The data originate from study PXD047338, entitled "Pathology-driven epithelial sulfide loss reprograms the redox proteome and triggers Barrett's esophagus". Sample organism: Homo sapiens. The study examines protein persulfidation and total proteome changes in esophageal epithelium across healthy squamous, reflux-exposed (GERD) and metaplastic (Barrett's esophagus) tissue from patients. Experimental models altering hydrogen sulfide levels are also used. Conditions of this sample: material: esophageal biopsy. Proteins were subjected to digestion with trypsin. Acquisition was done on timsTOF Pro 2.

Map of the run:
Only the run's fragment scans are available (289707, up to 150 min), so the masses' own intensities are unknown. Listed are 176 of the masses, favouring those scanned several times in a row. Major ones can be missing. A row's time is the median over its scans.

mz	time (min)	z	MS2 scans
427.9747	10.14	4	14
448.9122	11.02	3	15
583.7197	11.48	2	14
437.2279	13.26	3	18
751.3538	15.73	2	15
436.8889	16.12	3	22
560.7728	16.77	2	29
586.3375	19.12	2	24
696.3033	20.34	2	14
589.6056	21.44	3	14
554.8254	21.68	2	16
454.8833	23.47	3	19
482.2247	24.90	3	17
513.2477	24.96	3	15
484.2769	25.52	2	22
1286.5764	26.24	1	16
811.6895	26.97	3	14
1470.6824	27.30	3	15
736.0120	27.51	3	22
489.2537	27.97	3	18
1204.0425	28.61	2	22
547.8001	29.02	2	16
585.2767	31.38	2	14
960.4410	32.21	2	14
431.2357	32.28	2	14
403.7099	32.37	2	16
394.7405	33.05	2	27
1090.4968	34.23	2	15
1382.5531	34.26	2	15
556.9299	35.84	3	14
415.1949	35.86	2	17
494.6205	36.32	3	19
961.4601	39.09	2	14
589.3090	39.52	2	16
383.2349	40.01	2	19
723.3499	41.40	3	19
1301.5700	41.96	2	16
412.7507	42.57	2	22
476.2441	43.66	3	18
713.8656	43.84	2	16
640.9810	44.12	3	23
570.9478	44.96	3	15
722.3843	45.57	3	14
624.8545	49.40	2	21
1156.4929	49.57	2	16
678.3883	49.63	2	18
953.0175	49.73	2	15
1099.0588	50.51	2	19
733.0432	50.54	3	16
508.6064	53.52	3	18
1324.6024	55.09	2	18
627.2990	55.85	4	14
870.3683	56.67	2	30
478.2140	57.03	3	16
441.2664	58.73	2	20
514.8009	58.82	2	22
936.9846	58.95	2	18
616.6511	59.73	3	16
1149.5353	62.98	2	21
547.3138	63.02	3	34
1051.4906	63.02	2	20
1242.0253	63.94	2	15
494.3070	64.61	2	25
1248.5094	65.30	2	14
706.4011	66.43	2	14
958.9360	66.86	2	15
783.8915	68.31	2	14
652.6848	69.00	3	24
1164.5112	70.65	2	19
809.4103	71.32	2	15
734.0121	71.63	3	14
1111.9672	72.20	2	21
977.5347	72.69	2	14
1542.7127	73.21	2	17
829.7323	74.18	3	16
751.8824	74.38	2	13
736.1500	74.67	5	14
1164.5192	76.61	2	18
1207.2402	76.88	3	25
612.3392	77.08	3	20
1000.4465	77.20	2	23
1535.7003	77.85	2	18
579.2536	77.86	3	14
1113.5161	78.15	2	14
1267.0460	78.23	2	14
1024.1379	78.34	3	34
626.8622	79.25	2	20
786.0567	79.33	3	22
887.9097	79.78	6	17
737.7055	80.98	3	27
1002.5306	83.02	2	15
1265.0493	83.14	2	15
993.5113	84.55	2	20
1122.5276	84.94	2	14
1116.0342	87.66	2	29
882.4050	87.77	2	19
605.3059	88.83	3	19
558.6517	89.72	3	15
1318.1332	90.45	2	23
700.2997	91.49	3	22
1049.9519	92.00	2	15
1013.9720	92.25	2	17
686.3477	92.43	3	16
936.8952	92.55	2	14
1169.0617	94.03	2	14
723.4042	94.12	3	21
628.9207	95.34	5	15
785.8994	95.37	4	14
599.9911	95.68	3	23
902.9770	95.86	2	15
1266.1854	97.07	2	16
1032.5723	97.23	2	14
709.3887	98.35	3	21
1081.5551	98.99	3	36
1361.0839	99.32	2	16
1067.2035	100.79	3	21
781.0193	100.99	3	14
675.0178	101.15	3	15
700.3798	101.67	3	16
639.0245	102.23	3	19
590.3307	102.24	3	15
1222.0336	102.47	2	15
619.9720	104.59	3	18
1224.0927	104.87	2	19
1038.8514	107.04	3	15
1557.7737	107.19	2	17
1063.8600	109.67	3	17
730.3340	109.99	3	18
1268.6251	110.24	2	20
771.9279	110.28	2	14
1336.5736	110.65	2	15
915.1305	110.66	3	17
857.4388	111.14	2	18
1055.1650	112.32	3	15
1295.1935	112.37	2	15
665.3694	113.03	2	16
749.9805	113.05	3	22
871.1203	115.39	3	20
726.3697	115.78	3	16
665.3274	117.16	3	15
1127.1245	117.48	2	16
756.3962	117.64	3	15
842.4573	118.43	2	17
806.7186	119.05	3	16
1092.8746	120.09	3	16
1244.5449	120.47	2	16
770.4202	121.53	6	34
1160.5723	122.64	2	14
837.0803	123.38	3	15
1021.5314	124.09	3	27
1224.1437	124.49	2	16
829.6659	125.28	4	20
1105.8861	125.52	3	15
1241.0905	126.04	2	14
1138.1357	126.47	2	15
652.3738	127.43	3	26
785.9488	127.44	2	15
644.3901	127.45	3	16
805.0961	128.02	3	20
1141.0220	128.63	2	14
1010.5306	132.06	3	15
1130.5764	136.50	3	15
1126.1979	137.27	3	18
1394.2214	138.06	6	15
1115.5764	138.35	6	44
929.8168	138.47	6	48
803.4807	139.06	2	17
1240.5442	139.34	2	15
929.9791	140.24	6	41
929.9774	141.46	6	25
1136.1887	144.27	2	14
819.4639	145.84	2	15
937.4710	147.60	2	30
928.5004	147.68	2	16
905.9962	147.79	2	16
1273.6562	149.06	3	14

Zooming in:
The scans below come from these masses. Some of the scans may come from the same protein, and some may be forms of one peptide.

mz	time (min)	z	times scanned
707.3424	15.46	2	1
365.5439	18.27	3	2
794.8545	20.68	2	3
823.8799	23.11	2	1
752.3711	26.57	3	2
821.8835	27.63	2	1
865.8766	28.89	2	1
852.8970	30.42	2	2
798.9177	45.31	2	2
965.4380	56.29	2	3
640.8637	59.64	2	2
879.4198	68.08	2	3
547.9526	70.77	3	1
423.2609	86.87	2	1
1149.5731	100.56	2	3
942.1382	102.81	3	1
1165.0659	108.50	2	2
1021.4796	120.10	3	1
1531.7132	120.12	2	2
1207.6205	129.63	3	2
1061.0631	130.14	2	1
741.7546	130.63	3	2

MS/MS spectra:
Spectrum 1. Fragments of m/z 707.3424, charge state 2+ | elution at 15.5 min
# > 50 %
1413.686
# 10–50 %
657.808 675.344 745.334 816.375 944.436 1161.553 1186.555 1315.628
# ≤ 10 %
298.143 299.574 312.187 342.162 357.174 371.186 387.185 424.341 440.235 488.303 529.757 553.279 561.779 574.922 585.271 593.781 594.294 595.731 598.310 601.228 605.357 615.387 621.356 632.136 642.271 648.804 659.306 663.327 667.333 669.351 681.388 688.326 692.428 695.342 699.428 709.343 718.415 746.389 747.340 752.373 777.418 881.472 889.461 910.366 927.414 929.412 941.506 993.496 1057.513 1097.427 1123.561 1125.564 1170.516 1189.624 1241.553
ID: VQELQASM[Oxidation]AQHR, 0.99
Fragment annotation: 357.174 -> b3 | 440.235 -> y3 | 561.779 -> y10-64^2 | 585.271 -> y10-17^2 | 593.781 -> y10^2 | 598.310 -> b5 | 648.804 -> y11-18^2 | 657.808 -> y11^2 | 669.351 -> b6 | 675.344 -> parent-64^2 | 745.334 -> y6 | 752.373 -> y7-64 | 816.375 -> y7 | 927.414 -> y8-17 | 944.436 -> y8 | 1057.513 -> y9 | 1186.555 -> y10 | 1413.686 -> parent

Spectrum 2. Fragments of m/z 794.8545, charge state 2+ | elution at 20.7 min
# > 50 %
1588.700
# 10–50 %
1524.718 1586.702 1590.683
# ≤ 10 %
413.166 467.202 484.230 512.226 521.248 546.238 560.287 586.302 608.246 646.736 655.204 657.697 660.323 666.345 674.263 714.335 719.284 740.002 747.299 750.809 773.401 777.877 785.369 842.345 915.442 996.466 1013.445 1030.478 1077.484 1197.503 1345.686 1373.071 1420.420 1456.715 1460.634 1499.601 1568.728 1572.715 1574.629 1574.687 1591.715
ID: AGHM[Oxidation]VPSDQGDM[Oxidation]ALK, 0.60; else another sequence or form, 0.40
Fragment annotation: 413.166 -> b4 | 484.230 -> a5 | 512.226 -> b5 | 1077.484 -> y10 | 1460.634 -> y13 | 1588.700 -> parent

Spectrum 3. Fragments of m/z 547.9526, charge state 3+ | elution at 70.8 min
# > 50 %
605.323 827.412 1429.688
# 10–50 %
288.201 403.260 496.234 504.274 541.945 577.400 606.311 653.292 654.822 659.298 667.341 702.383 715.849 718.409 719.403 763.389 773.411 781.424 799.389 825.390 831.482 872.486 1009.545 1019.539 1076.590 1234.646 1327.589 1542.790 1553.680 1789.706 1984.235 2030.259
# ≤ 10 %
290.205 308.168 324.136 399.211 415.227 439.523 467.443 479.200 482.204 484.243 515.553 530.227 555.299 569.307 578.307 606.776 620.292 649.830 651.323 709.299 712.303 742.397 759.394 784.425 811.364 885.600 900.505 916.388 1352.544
ID: VLSEHGFGPITTDIR, 0.99
Fragment annotation: 288.201 -> y2 | 504.274 -> y4 | 541.945 -> parent-18^3 | 605.323 -> y5 | 718.409 -> y6 | 763.389 -> y14-17^2 | 827.412 -> b8 | 872.486 -> y8 | 1019.539 -> y9 | 1076.590 -> y10 | 1429.688 -> y13 | 1542.790 -> y14

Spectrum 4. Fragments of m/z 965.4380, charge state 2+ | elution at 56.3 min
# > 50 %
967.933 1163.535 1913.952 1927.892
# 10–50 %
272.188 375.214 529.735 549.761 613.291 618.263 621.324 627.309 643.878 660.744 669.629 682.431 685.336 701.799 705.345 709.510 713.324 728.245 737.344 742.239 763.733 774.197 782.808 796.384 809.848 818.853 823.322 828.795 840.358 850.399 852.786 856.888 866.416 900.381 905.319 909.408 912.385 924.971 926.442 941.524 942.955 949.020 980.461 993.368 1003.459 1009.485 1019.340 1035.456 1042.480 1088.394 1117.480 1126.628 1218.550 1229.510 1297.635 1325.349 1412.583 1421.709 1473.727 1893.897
ID: no confident match

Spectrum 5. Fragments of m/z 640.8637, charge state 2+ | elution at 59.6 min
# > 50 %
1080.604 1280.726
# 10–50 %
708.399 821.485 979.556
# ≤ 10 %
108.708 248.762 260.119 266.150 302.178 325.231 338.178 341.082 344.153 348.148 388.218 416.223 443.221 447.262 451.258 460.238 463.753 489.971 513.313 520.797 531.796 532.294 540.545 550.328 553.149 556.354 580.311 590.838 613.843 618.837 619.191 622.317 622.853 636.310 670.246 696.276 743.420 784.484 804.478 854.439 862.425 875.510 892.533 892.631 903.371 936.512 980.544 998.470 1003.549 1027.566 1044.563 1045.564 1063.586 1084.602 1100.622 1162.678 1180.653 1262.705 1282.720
ID: TVTSALKELYR, 0.99
Fragment annotation: 338.178 -> y2 | 451.258 -> y3 | 460.238 -> b5 | 531.796 -> y9-18^2 | 532.294 -> y9-17^2 | 580.311 -> y4 | 708.399 -> y5 | 821.485 -> y6 | 875.510 -> y7-17 | 892.533 -> y7 | 979.556 -> y8 | 1063.586 -> y9-17 | 1080.604 -> y9

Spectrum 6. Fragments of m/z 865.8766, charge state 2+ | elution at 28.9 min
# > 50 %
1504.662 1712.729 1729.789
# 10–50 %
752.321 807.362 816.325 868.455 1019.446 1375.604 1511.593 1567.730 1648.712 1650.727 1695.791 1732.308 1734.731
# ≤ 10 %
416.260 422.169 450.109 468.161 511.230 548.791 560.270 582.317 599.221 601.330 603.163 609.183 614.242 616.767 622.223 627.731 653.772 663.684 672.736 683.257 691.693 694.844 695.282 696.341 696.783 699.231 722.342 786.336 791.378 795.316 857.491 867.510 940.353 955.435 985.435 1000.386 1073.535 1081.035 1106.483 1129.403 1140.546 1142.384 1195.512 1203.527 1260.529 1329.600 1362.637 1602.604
ID: QVQN[Deamidated]GPSPDEM[Oxidation]DIQR, 0.90; else QVQN[Deamidated]GPSP[Oxidation]DEMDIQR, 0.05
Too few site-determining ions to place the modification firmly.
Fragment annotation (best match): 416.260 -> y3 | 752.321 -> y13^2 | 791.378 -> b8-18 | 807.362 -> y6 | 1019.446 -> y8 | 1106.483 -> y9 | 1203.527 -> y10 | 1260.529 -> y11

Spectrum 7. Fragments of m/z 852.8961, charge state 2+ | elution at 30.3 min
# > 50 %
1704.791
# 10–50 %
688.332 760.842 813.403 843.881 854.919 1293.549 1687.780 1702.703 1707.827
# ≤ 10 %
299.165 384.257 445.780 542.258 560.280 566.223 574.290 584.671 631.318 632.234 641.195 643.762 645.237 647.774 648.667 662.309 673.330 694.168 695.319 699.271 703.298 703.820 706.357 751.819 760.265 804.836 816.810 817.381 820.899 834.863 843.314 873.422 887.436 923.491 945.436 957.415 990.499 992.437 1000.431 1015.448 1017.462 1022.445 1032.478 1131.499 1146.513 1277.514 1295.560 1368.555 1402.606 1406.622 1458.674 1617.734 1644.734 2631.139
ID: ALNIM[Oxidation]NSQEGGPSSQR, 0.99
Fragment annotation: 542.258 -> b5-17 | 574.290 -> y5 | 631.318 -> y6 | 673.330 -> b6 | 688.332 -> y7 | 695.319 -> y13-17^2 | 703.820 -> y13^2 | 760.842 -> y14^2 | 817.381 -> y8 | 820.899 -> parent-64^2 | 843.881 -> parent-18^2 | 945.436 -> y9 | 1000.431 -> b9-17 | 1015.448 -> y10-17 | 1017.462 -> b9 | 1032.478 -> y10 | 1131.499 -> b11 | 1146.513 -> y11 | 1293.549 -> y12 | 1402.606 -> b14 | 1406.622 -> y13 | 1704.791 -> parent

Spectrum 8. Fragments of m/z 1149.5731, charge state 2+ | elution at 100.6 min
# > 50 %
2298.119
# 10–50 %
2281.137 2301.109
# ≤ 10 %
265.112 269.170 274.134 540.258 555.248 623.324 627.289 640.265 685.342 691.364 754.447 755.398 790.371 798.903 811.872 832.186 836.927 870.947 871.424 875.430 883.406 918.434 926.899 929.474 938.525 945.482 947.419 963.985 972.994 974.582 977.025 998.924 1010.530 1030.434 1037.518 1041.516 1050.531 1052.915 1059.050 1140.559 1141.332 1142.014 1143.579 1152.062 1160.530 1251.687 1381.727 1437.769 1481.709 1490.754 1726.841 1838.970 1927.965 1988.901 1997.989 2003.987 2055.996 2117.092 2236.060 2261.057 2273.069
ID: LELELRPTGEIEQYSVSATY, 0.99
Fragment annotation: 265.112 -> y2-18 | 540.258 -> y5 | 627.289 -> y6 | 754.447 -> b6 | 790.371 -> y7 | 870.947 -> b15-18^2 | 871.424 -> b15-17^2 | 918.434 -> y8 | 929.474 -> b16^2 | 963.985 -> b17-18^2 | 972.994 -> b17^2 | 1030.434 -> y9-17 | 1050.531 -> b19-17^2 | 1059.050 -> b19^2 | 1140.559 -> parent-18^2 | 1160.530 -> y10 | 1251.687 -> b11 | 1490.754 -> b13-18 | 1927.965 -> b17-17 | 1997.989 -> b18-18 | 2055.996 -> y18 | 2117.092 -> b19

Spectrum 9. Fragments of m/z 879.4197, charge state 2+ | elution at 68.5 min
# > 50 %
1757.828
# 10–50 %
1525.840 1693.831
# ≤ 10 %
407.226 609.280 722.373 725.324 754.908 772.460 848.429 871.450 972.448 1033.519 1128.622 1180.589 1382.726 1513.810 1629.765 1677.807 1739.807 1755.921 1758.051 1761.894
ID: KM[Oxidation]TSNFPVDLSDYPK, 0.90
Fragment annotation: 407.226 -> y3 | 609.280 -> y5 | 722.373 -> y6 | 725.324 -> b6 | 1033.519 -> y9 | 1180.589 -> y10 | 1629.765 -> y14

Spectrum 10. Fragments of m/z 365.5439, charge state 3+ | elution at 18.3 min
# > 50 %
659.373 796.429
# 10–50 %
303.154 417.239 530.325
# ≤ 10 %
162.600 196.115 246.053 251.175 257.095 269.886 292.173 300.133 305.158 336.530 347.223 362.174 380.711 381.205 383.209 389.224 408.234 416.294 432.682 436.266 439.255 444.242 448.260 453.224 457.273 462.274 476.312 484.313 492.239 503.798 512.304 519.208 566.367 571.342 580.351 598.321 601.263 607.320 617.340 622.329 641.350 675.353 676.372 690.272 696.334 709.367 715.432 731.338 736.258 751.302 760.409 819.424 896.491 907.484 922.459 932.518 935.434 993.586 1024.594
ID: AKVHELIER, 0.99
Fragment annotation: 417.239 -> y3 | 436.266 -> b4 | 439.255 -> y7-18^2 | 448.260 -> y7^2 | 512.304 -> y8^2 | 530.325 -> y4 | 641.350 -> y5-18 | 659.373 -> y5 | 796.429 -> y6

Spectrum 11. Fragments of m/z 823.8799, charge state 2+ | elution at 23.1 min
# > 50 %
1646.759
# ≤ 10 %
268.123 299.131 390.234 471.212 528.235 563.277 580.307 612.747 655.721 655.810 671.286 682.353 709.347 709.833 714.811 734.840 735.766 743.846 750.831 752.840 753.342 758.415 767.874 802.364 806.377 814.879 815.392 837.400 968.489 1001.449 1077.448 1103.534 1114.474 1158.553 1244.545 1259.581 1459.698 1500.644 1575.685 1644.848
ID: AASGTTGTYQEW[Trp->Kynurenin]KDK, 0.90
Fragment annotation: 390.234 -> y3 | 471.212 -> b6-18 | 528.235 -> b7-18 | 563.277 -> y4-17 | 580.307 -> y4 | 709.347 -> y5 | 743.846 -> y13-18^2 | 750.831 -> b14^2 | 752.840 -> y13^2 | 814.879 -> parent-18^2 | 837.400 -> y6 | 1158.553 -> y9 | 1259.581 -> y10 | 1500.644 -> b14 | 1646.759 -> parent

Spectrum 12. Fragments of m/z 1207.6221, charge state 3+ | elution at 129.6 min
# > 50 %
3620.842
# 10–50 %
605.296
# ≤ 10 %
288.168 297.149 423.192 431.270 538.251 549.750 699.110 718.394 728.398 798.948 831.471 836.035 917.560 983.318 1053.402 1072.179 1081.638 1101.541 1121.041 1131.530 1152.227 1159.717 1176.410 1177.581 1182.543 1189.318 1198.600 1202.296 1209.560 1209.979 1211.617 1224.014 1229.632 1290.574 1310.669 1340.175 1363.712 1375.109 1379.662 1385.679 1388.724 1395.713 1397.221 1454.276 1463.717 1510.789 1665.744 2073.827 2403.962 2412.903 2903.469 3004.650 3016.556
ID: LEVANM[Oxidation]QAELVAKPSVSVEFVTNM[Oxidation]GIIIPDFAR, 0.60; else another sequence or form, 0.40
Fragment annotation: 605.296 -> y5 | 718.394 -> y6 | 831.471 -> y7 | 1310.669 -> b24^2 | 1363.712 -> y12 | 1395.713 -> b26^2 | 1510.789 -> b14 | 2903.469 -> b27 | 3016.556 -> b28 | 3620.842 -> parent

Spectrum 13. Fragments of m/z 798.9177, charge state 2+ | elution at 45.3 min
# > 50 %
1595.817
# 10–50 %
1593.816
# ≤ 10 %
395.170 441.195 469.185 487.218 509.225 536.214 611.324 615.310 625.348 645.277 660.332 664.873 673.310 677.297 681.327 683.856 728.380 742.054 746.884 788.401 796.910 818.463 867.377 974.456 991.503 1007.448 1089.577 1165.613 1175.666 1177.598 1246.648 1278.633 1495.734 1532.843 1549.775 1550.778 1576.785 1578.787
ID: NKYGM[Oxidation]VAQVTQTLK, 0.60; else another sequence or form, 0.40
Fragment annotation: 660.332 -> b12-18^2

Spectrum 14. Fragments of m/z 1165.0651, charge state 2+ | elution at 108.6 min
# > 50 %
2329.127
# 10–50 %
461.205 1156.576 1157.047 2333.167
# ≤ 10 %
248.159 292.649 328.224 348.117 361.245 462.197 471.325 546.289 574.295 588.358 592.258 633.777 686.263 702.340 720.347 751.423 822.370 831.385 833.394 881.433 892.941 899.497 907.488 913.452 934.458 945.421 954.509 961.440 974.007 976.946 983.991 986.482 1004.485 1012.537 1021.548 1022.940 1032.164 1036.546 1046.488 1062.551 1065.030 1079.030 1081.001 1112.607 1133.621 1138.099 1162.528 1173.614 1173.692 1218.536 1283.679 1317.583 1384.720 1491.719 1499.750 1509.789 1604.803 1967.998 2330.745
ID: AEM[Oxidation]IIEQNTDGVNFYNILTK, 0.99
Fragment annotation: 248.159 -> y2 | 328.224 -> internal ILT | 348.117 -> b3 | 361.245 -> y3 | 461.205 -> b4 | 574.295 -> b5 | 751.423 -> y6 | 831.385 -> b7 | 881.433 -> b8-64 | 945.421 -> b8 | 1012.537 -> y8 | 1046.488 -> b9 | 1065.030 -> y18^2 | 1156.576 -> parent-17^2 | 1218.536 -> b11 | 1283.679 -> y11 | 1317.583 -> b12 | 1384.720 -> y12 | 2329.127 -> parent

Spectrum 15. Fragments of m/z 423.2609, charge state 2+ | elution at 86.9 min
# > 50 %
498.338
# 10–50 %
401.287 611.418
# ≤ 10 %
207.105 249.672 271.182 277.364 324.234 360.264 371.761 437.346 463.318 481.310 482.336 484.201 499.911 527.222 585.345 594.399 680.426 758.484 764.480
ID: SFLPLIR, 0.70; else SFIPLLR, 0.25
Mass alone cannot separate the I and L versions.
Fragment annotation (best match): 249.672 -> y4^2 | 401.287 -> y3 | 481.310 -> y4-17 | 498.338 -> y4 | 594.399 -> y5-17 | 611.418 -> y5 | 758.484 -> y6

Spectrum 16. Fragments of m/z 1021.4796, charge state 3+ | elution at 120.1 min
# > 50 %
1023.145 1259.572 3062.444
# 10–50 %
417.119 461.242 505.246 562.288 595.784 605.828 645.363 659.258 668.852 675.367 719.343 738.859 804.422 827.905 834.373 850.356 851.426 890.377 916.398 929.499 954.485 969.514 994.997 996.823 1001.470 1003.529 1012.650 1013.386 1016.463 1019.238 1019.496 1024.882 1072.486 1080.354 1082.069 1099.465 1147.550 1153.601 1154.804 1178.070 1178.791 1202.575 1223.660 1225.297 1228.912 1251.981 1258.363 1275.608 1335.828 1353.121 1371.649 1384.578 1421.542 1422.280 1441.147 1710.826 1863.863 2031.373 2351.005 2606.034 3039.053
ID: AIPELDAYEAEGLALDDEDVEELTASQR, 0.90
Fragment annotation: 461.242 -> y4 | 562.288 -> y5 | 675.367 -> y6 | 804.422 -> y7 | 1147.550 -> y10 | 1259.572 -> b12

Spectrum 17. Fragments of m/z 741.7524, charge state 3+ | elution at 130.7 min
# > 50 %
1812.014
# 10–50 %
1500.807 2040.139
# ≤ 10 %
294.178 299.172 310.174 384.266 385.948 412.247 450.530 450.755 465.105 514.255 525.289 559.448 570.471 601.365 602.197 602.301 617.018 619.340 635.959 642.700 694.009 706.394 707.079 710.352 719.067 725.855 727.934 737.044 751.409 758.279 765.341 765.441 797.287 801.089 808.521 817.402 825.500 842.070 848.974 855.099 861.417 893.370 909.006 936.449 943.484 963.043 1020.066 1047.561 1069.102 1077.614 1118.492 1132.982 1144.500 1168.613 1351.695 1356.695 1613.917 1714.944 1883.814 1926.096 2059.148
ID: ALNLPTLPEVKFPEVDVLTK, 0.90
Fragment annotation: 299.172 -> b3 | 412.247 -> b4 | 450.755 -> y8^2 | 706.394 -> b7-17 | 848.974 -> y15-18^2 | 963.043 -> y17^2 | 1020.066 -> y18^2 | 1047.561 -> y9 | 1500.807 -> y13 | 1613.917 -> y14 | 1714.944 -> y15 | 1812.014 -> y16 | 2059.148 -> b19-18

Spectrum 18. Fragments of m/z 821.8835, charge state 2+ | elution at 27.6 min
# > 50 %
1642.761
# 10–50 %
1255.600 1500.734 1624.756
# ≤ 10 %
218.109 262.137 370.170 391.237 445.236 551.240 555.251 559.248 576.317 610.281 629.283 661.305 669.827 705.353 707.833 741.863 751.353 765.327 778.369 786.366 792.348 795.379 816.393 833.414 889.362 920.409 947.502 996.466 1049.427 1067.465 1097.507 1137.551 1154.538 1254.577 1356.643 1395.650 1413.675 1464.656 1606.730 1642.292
Compared with scan 11, this peptide measures about 3.99 Da lighter. Moved by the same mass: scan 11's y4 to 576.317, y5 to 705.353, y6 to 833.414, y9 to 1154.538, y10 to 1255.600.
ID: AASGTTGTYQEWKDK, 0.99
Fragment annotation: 262.137 -> y2 | 370.170 -> b5-18 | 559.248 -> internal EWKD | 576.317 -> y4 | 629.283 -> b8-18 | 669.827 -> y11-18^2 | 705.353 -> y5 | 786.366 -> y14^2 | 792.348 -> b9-18 | 816.393 -> y6-17 | 833.414 -> y6 | 920.409 -> b10-18 | 996.466 -> y7 | 1067.465 -> b11 | 1097.507 -> y8 | 1154.538 -> y9 | 1255.600 -> y10 | 1356.643 -> y11 | 1395.650 -> y12-18 | 1413.675 -> y12 | 1642.761 -> parent

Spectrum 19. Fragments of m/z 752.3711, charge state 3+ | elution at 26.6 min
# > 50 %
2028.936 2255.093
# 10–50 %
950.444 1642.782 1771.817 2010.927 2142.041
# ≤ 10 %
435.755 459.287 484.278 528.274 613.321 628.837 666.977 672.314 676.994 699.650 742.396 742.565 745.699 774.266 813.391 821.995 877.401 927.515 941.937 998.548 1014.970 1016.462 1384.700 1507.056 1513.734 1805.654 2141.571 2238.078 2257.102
ID: ILEQEEEEEQAGKPGEPSKK, 0.99
Fragment annotation: 435.755 -> y8^2 | 459.287 -> y4 | 484.278 -> b4 | 613.321 -> b5 | 742.396 -> y7 | 813.391 -> y15-17^2 | 877.401 -> y16-18^2 | 927.515 -> y9 | 941.937 -> y17-17^2 | 950.444 -> y17^2 | 998.548 -> y10 | 1014.970 -> y18^2 | 1384.700 -> y13 | 1513.734 -> y14 | 1642.782 -> y15 | 1771.817 -> y16 | 2010.927 -> y18-18 | 2028.936 -> y18 | 2142.041 -> y19 | 2255.093 -> parent

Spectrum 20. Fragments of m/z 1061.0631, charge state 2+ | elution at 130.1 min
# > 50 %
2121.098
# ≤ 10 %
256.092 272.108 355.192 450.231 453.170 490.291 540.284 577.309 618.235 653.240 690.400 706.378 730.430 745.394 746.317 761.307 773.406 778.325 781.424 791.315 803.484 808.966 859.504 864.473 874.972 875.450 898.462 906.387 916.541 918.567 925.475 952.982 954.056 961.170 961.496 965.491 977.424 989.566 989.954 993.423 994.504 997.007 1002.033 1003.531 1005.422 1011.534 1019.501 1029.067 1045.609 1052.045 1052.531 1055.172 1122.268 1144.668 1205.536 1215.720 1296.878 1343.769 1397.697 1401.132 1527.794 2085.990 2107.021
ID: TVATSGNM[Oxidation]QAVELLLSTLEK, 0.99
Fragment annotation: 355.192 -> b4-18 | 490.291 -> y4 | 577.309 -> y5 | 690.400 -> y6 | 761.307 -> b8-17 | 778.325 -> b8 | 803.484 -> y7 | 874.972 -> y16^2 | 906.387 -> b9 | 925.475 -> y17^2 | 977.424 -> b10 | 1002.033 -> y19-17^2 | 1045.609 -> y9 | 1052.045 -> parent-18^2 | 1052.531 -> parent-17^2 | 1144.668 -> y10 | 1205.536 -> b12 | 1215.720 -> y11 | 1343.769 -> y12 | 1527.794 -> b15-17 | 2121.098 -> parent

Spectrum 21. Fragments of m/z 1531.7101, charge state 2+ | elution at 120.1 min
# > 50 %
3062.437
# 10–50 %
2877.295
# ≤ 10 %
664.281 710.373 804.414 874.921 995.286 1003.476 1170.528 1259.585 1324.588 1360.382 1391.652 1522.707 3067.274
ID: AIPELDAYEAEGLALDDEDVEELTASQR, 0.60; else another sequence or form, 0.40
Fragment annotation: 710.373 -> b7 | 804.414 -> y7 | 1259.585 -> b12 | 1391.652 -> y12 | 1522.707 -> parent-18^2 | 3062.437 -> parent

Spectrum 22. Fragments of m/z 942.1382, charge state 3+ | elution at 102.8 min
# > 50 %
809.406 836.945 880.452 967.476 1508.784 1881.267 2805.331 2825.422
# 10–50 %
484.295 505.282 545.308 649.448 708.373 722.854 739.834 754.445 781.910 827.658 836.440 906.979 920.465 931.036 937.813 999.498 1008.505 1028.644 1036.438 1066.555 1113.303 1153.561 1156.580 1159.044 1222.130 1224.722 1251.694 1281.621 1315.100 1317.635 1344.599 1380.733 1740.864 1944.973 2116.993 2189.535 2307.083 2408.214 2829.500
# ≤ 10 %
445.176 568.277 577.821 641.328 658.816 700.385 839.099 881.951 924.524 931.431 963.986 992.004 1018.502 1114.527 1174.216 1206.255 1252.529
ID: LELELRPTGEIEQYSVSATYELQR, 0.99
Fragment annotation: 505.282 -> b9^2 | 545.308 -> y4 | 658.816 -> y11^2 | 708.373 -> y5 | 722.854 -> y12^2 | 754.445 -> b6 | 809.406 -> y6 | 836.440 -> b14^2 | 880.452 -> y7 | 920.465 -> b16-18^2 | 963.986 -> b17-18^2 | 967.476 -> y8 | 999.498 -> b18-18^2 | 1008.505 -> b18^2 | 1066.555 -> y9 | 1251.694 -> b11 | 1380.733 -> b12 | 1508.784 -> b13 | 1740.864 -> b15-18 | 1944.973 -> b17

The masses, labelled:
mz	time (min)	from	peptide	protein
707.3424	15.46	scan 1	VQELQASM[Oxidation]AQHR	PHLDB3
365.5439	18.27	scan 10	AKVHELIER	APOB
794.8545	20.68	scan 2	AGHM[Oxidation]VPSDQGDM[Oxidation]ALK (uncertain)	SCPEP1, if the peptide is right
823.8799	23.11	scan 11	AASGTTGTYQEW[Trp->Kynurenin]KDK	APOB
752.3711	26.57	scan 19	ILEQEEEEEQAGKPGEPSKK	SRRT
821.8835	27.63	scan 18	AASGTTGTYQEWKDK	APOB
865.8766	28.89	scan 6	QVQN[Deamidated]GPSPDEM[Oxidation]DIQR (site uncertain)	EVL
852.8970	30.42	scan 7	ALNIM[Oxidation]NSQEGGPSSQR	EVL
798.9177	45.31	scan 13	NKYGM[Oxidation]VAQVTQTLK (uncertain)	APOB, if the peptide is right
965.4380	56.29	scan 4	unknown	-
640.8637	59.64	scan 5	TVTSALKELYR	EHD2
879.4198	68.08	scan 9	KM[Oxidation]TSNFPVDLSDYPK	APOB
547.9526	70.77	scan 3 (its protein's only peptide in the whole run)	VLSEHGFGPITTDIR	MSRA (rests on one peptide)
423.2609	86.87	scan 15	SFLPLIR (I or L uncertain)	BDH1 (or a close relative)
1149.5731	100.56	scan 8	LELELRPTGEIEQYSVSATY	APOB
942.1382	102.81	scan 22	LELELRPTGEIEQYSVSATYELQR	APOB
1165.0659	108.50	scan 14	AEM[Oxidation]IIEQNTDGVNFYNILTK	SCPEP1
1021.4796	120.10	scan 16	AIPELDAYEAEGLALDDEDVEELTASQR	MCM2
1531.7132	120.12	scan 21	AIPELDAYEAEGLALDDEDVEELTASQR (uncertain)	MCM2, if the peptide is right
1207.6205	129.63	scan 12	LEVANM[Oxidation]QAELVAKPSVSVEFVTNM[Oxidation]GIIIPDFAR (uncertain)	APOB, if the peptide is right
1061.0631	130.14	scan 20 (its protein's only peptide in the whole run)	TVATSGNM[Oxidation]QAVELLLSTLEK	IFIH1 (rests on one peptide)
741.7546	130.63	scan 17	ALNLPTLPEVKFPEVDVLTK	APOB

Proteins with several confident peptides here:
- Scans 6 and 7: 2 peptides of Ena/VASP-like protein (EVL, Q9UI08). These scans cover residues 108-138 of its 416 residues.
- Scans 8, 9, 10, 11, 17, 18 and 22: 6 peptides of Apolipoprotein B-100 (APOB, P04114). These scans cover residues 1001-1024, 1188-1202, 2339-2347, 3780-3799 and 4133-4147 of its 4563 residues. Scans 12 and 13 may belong here too.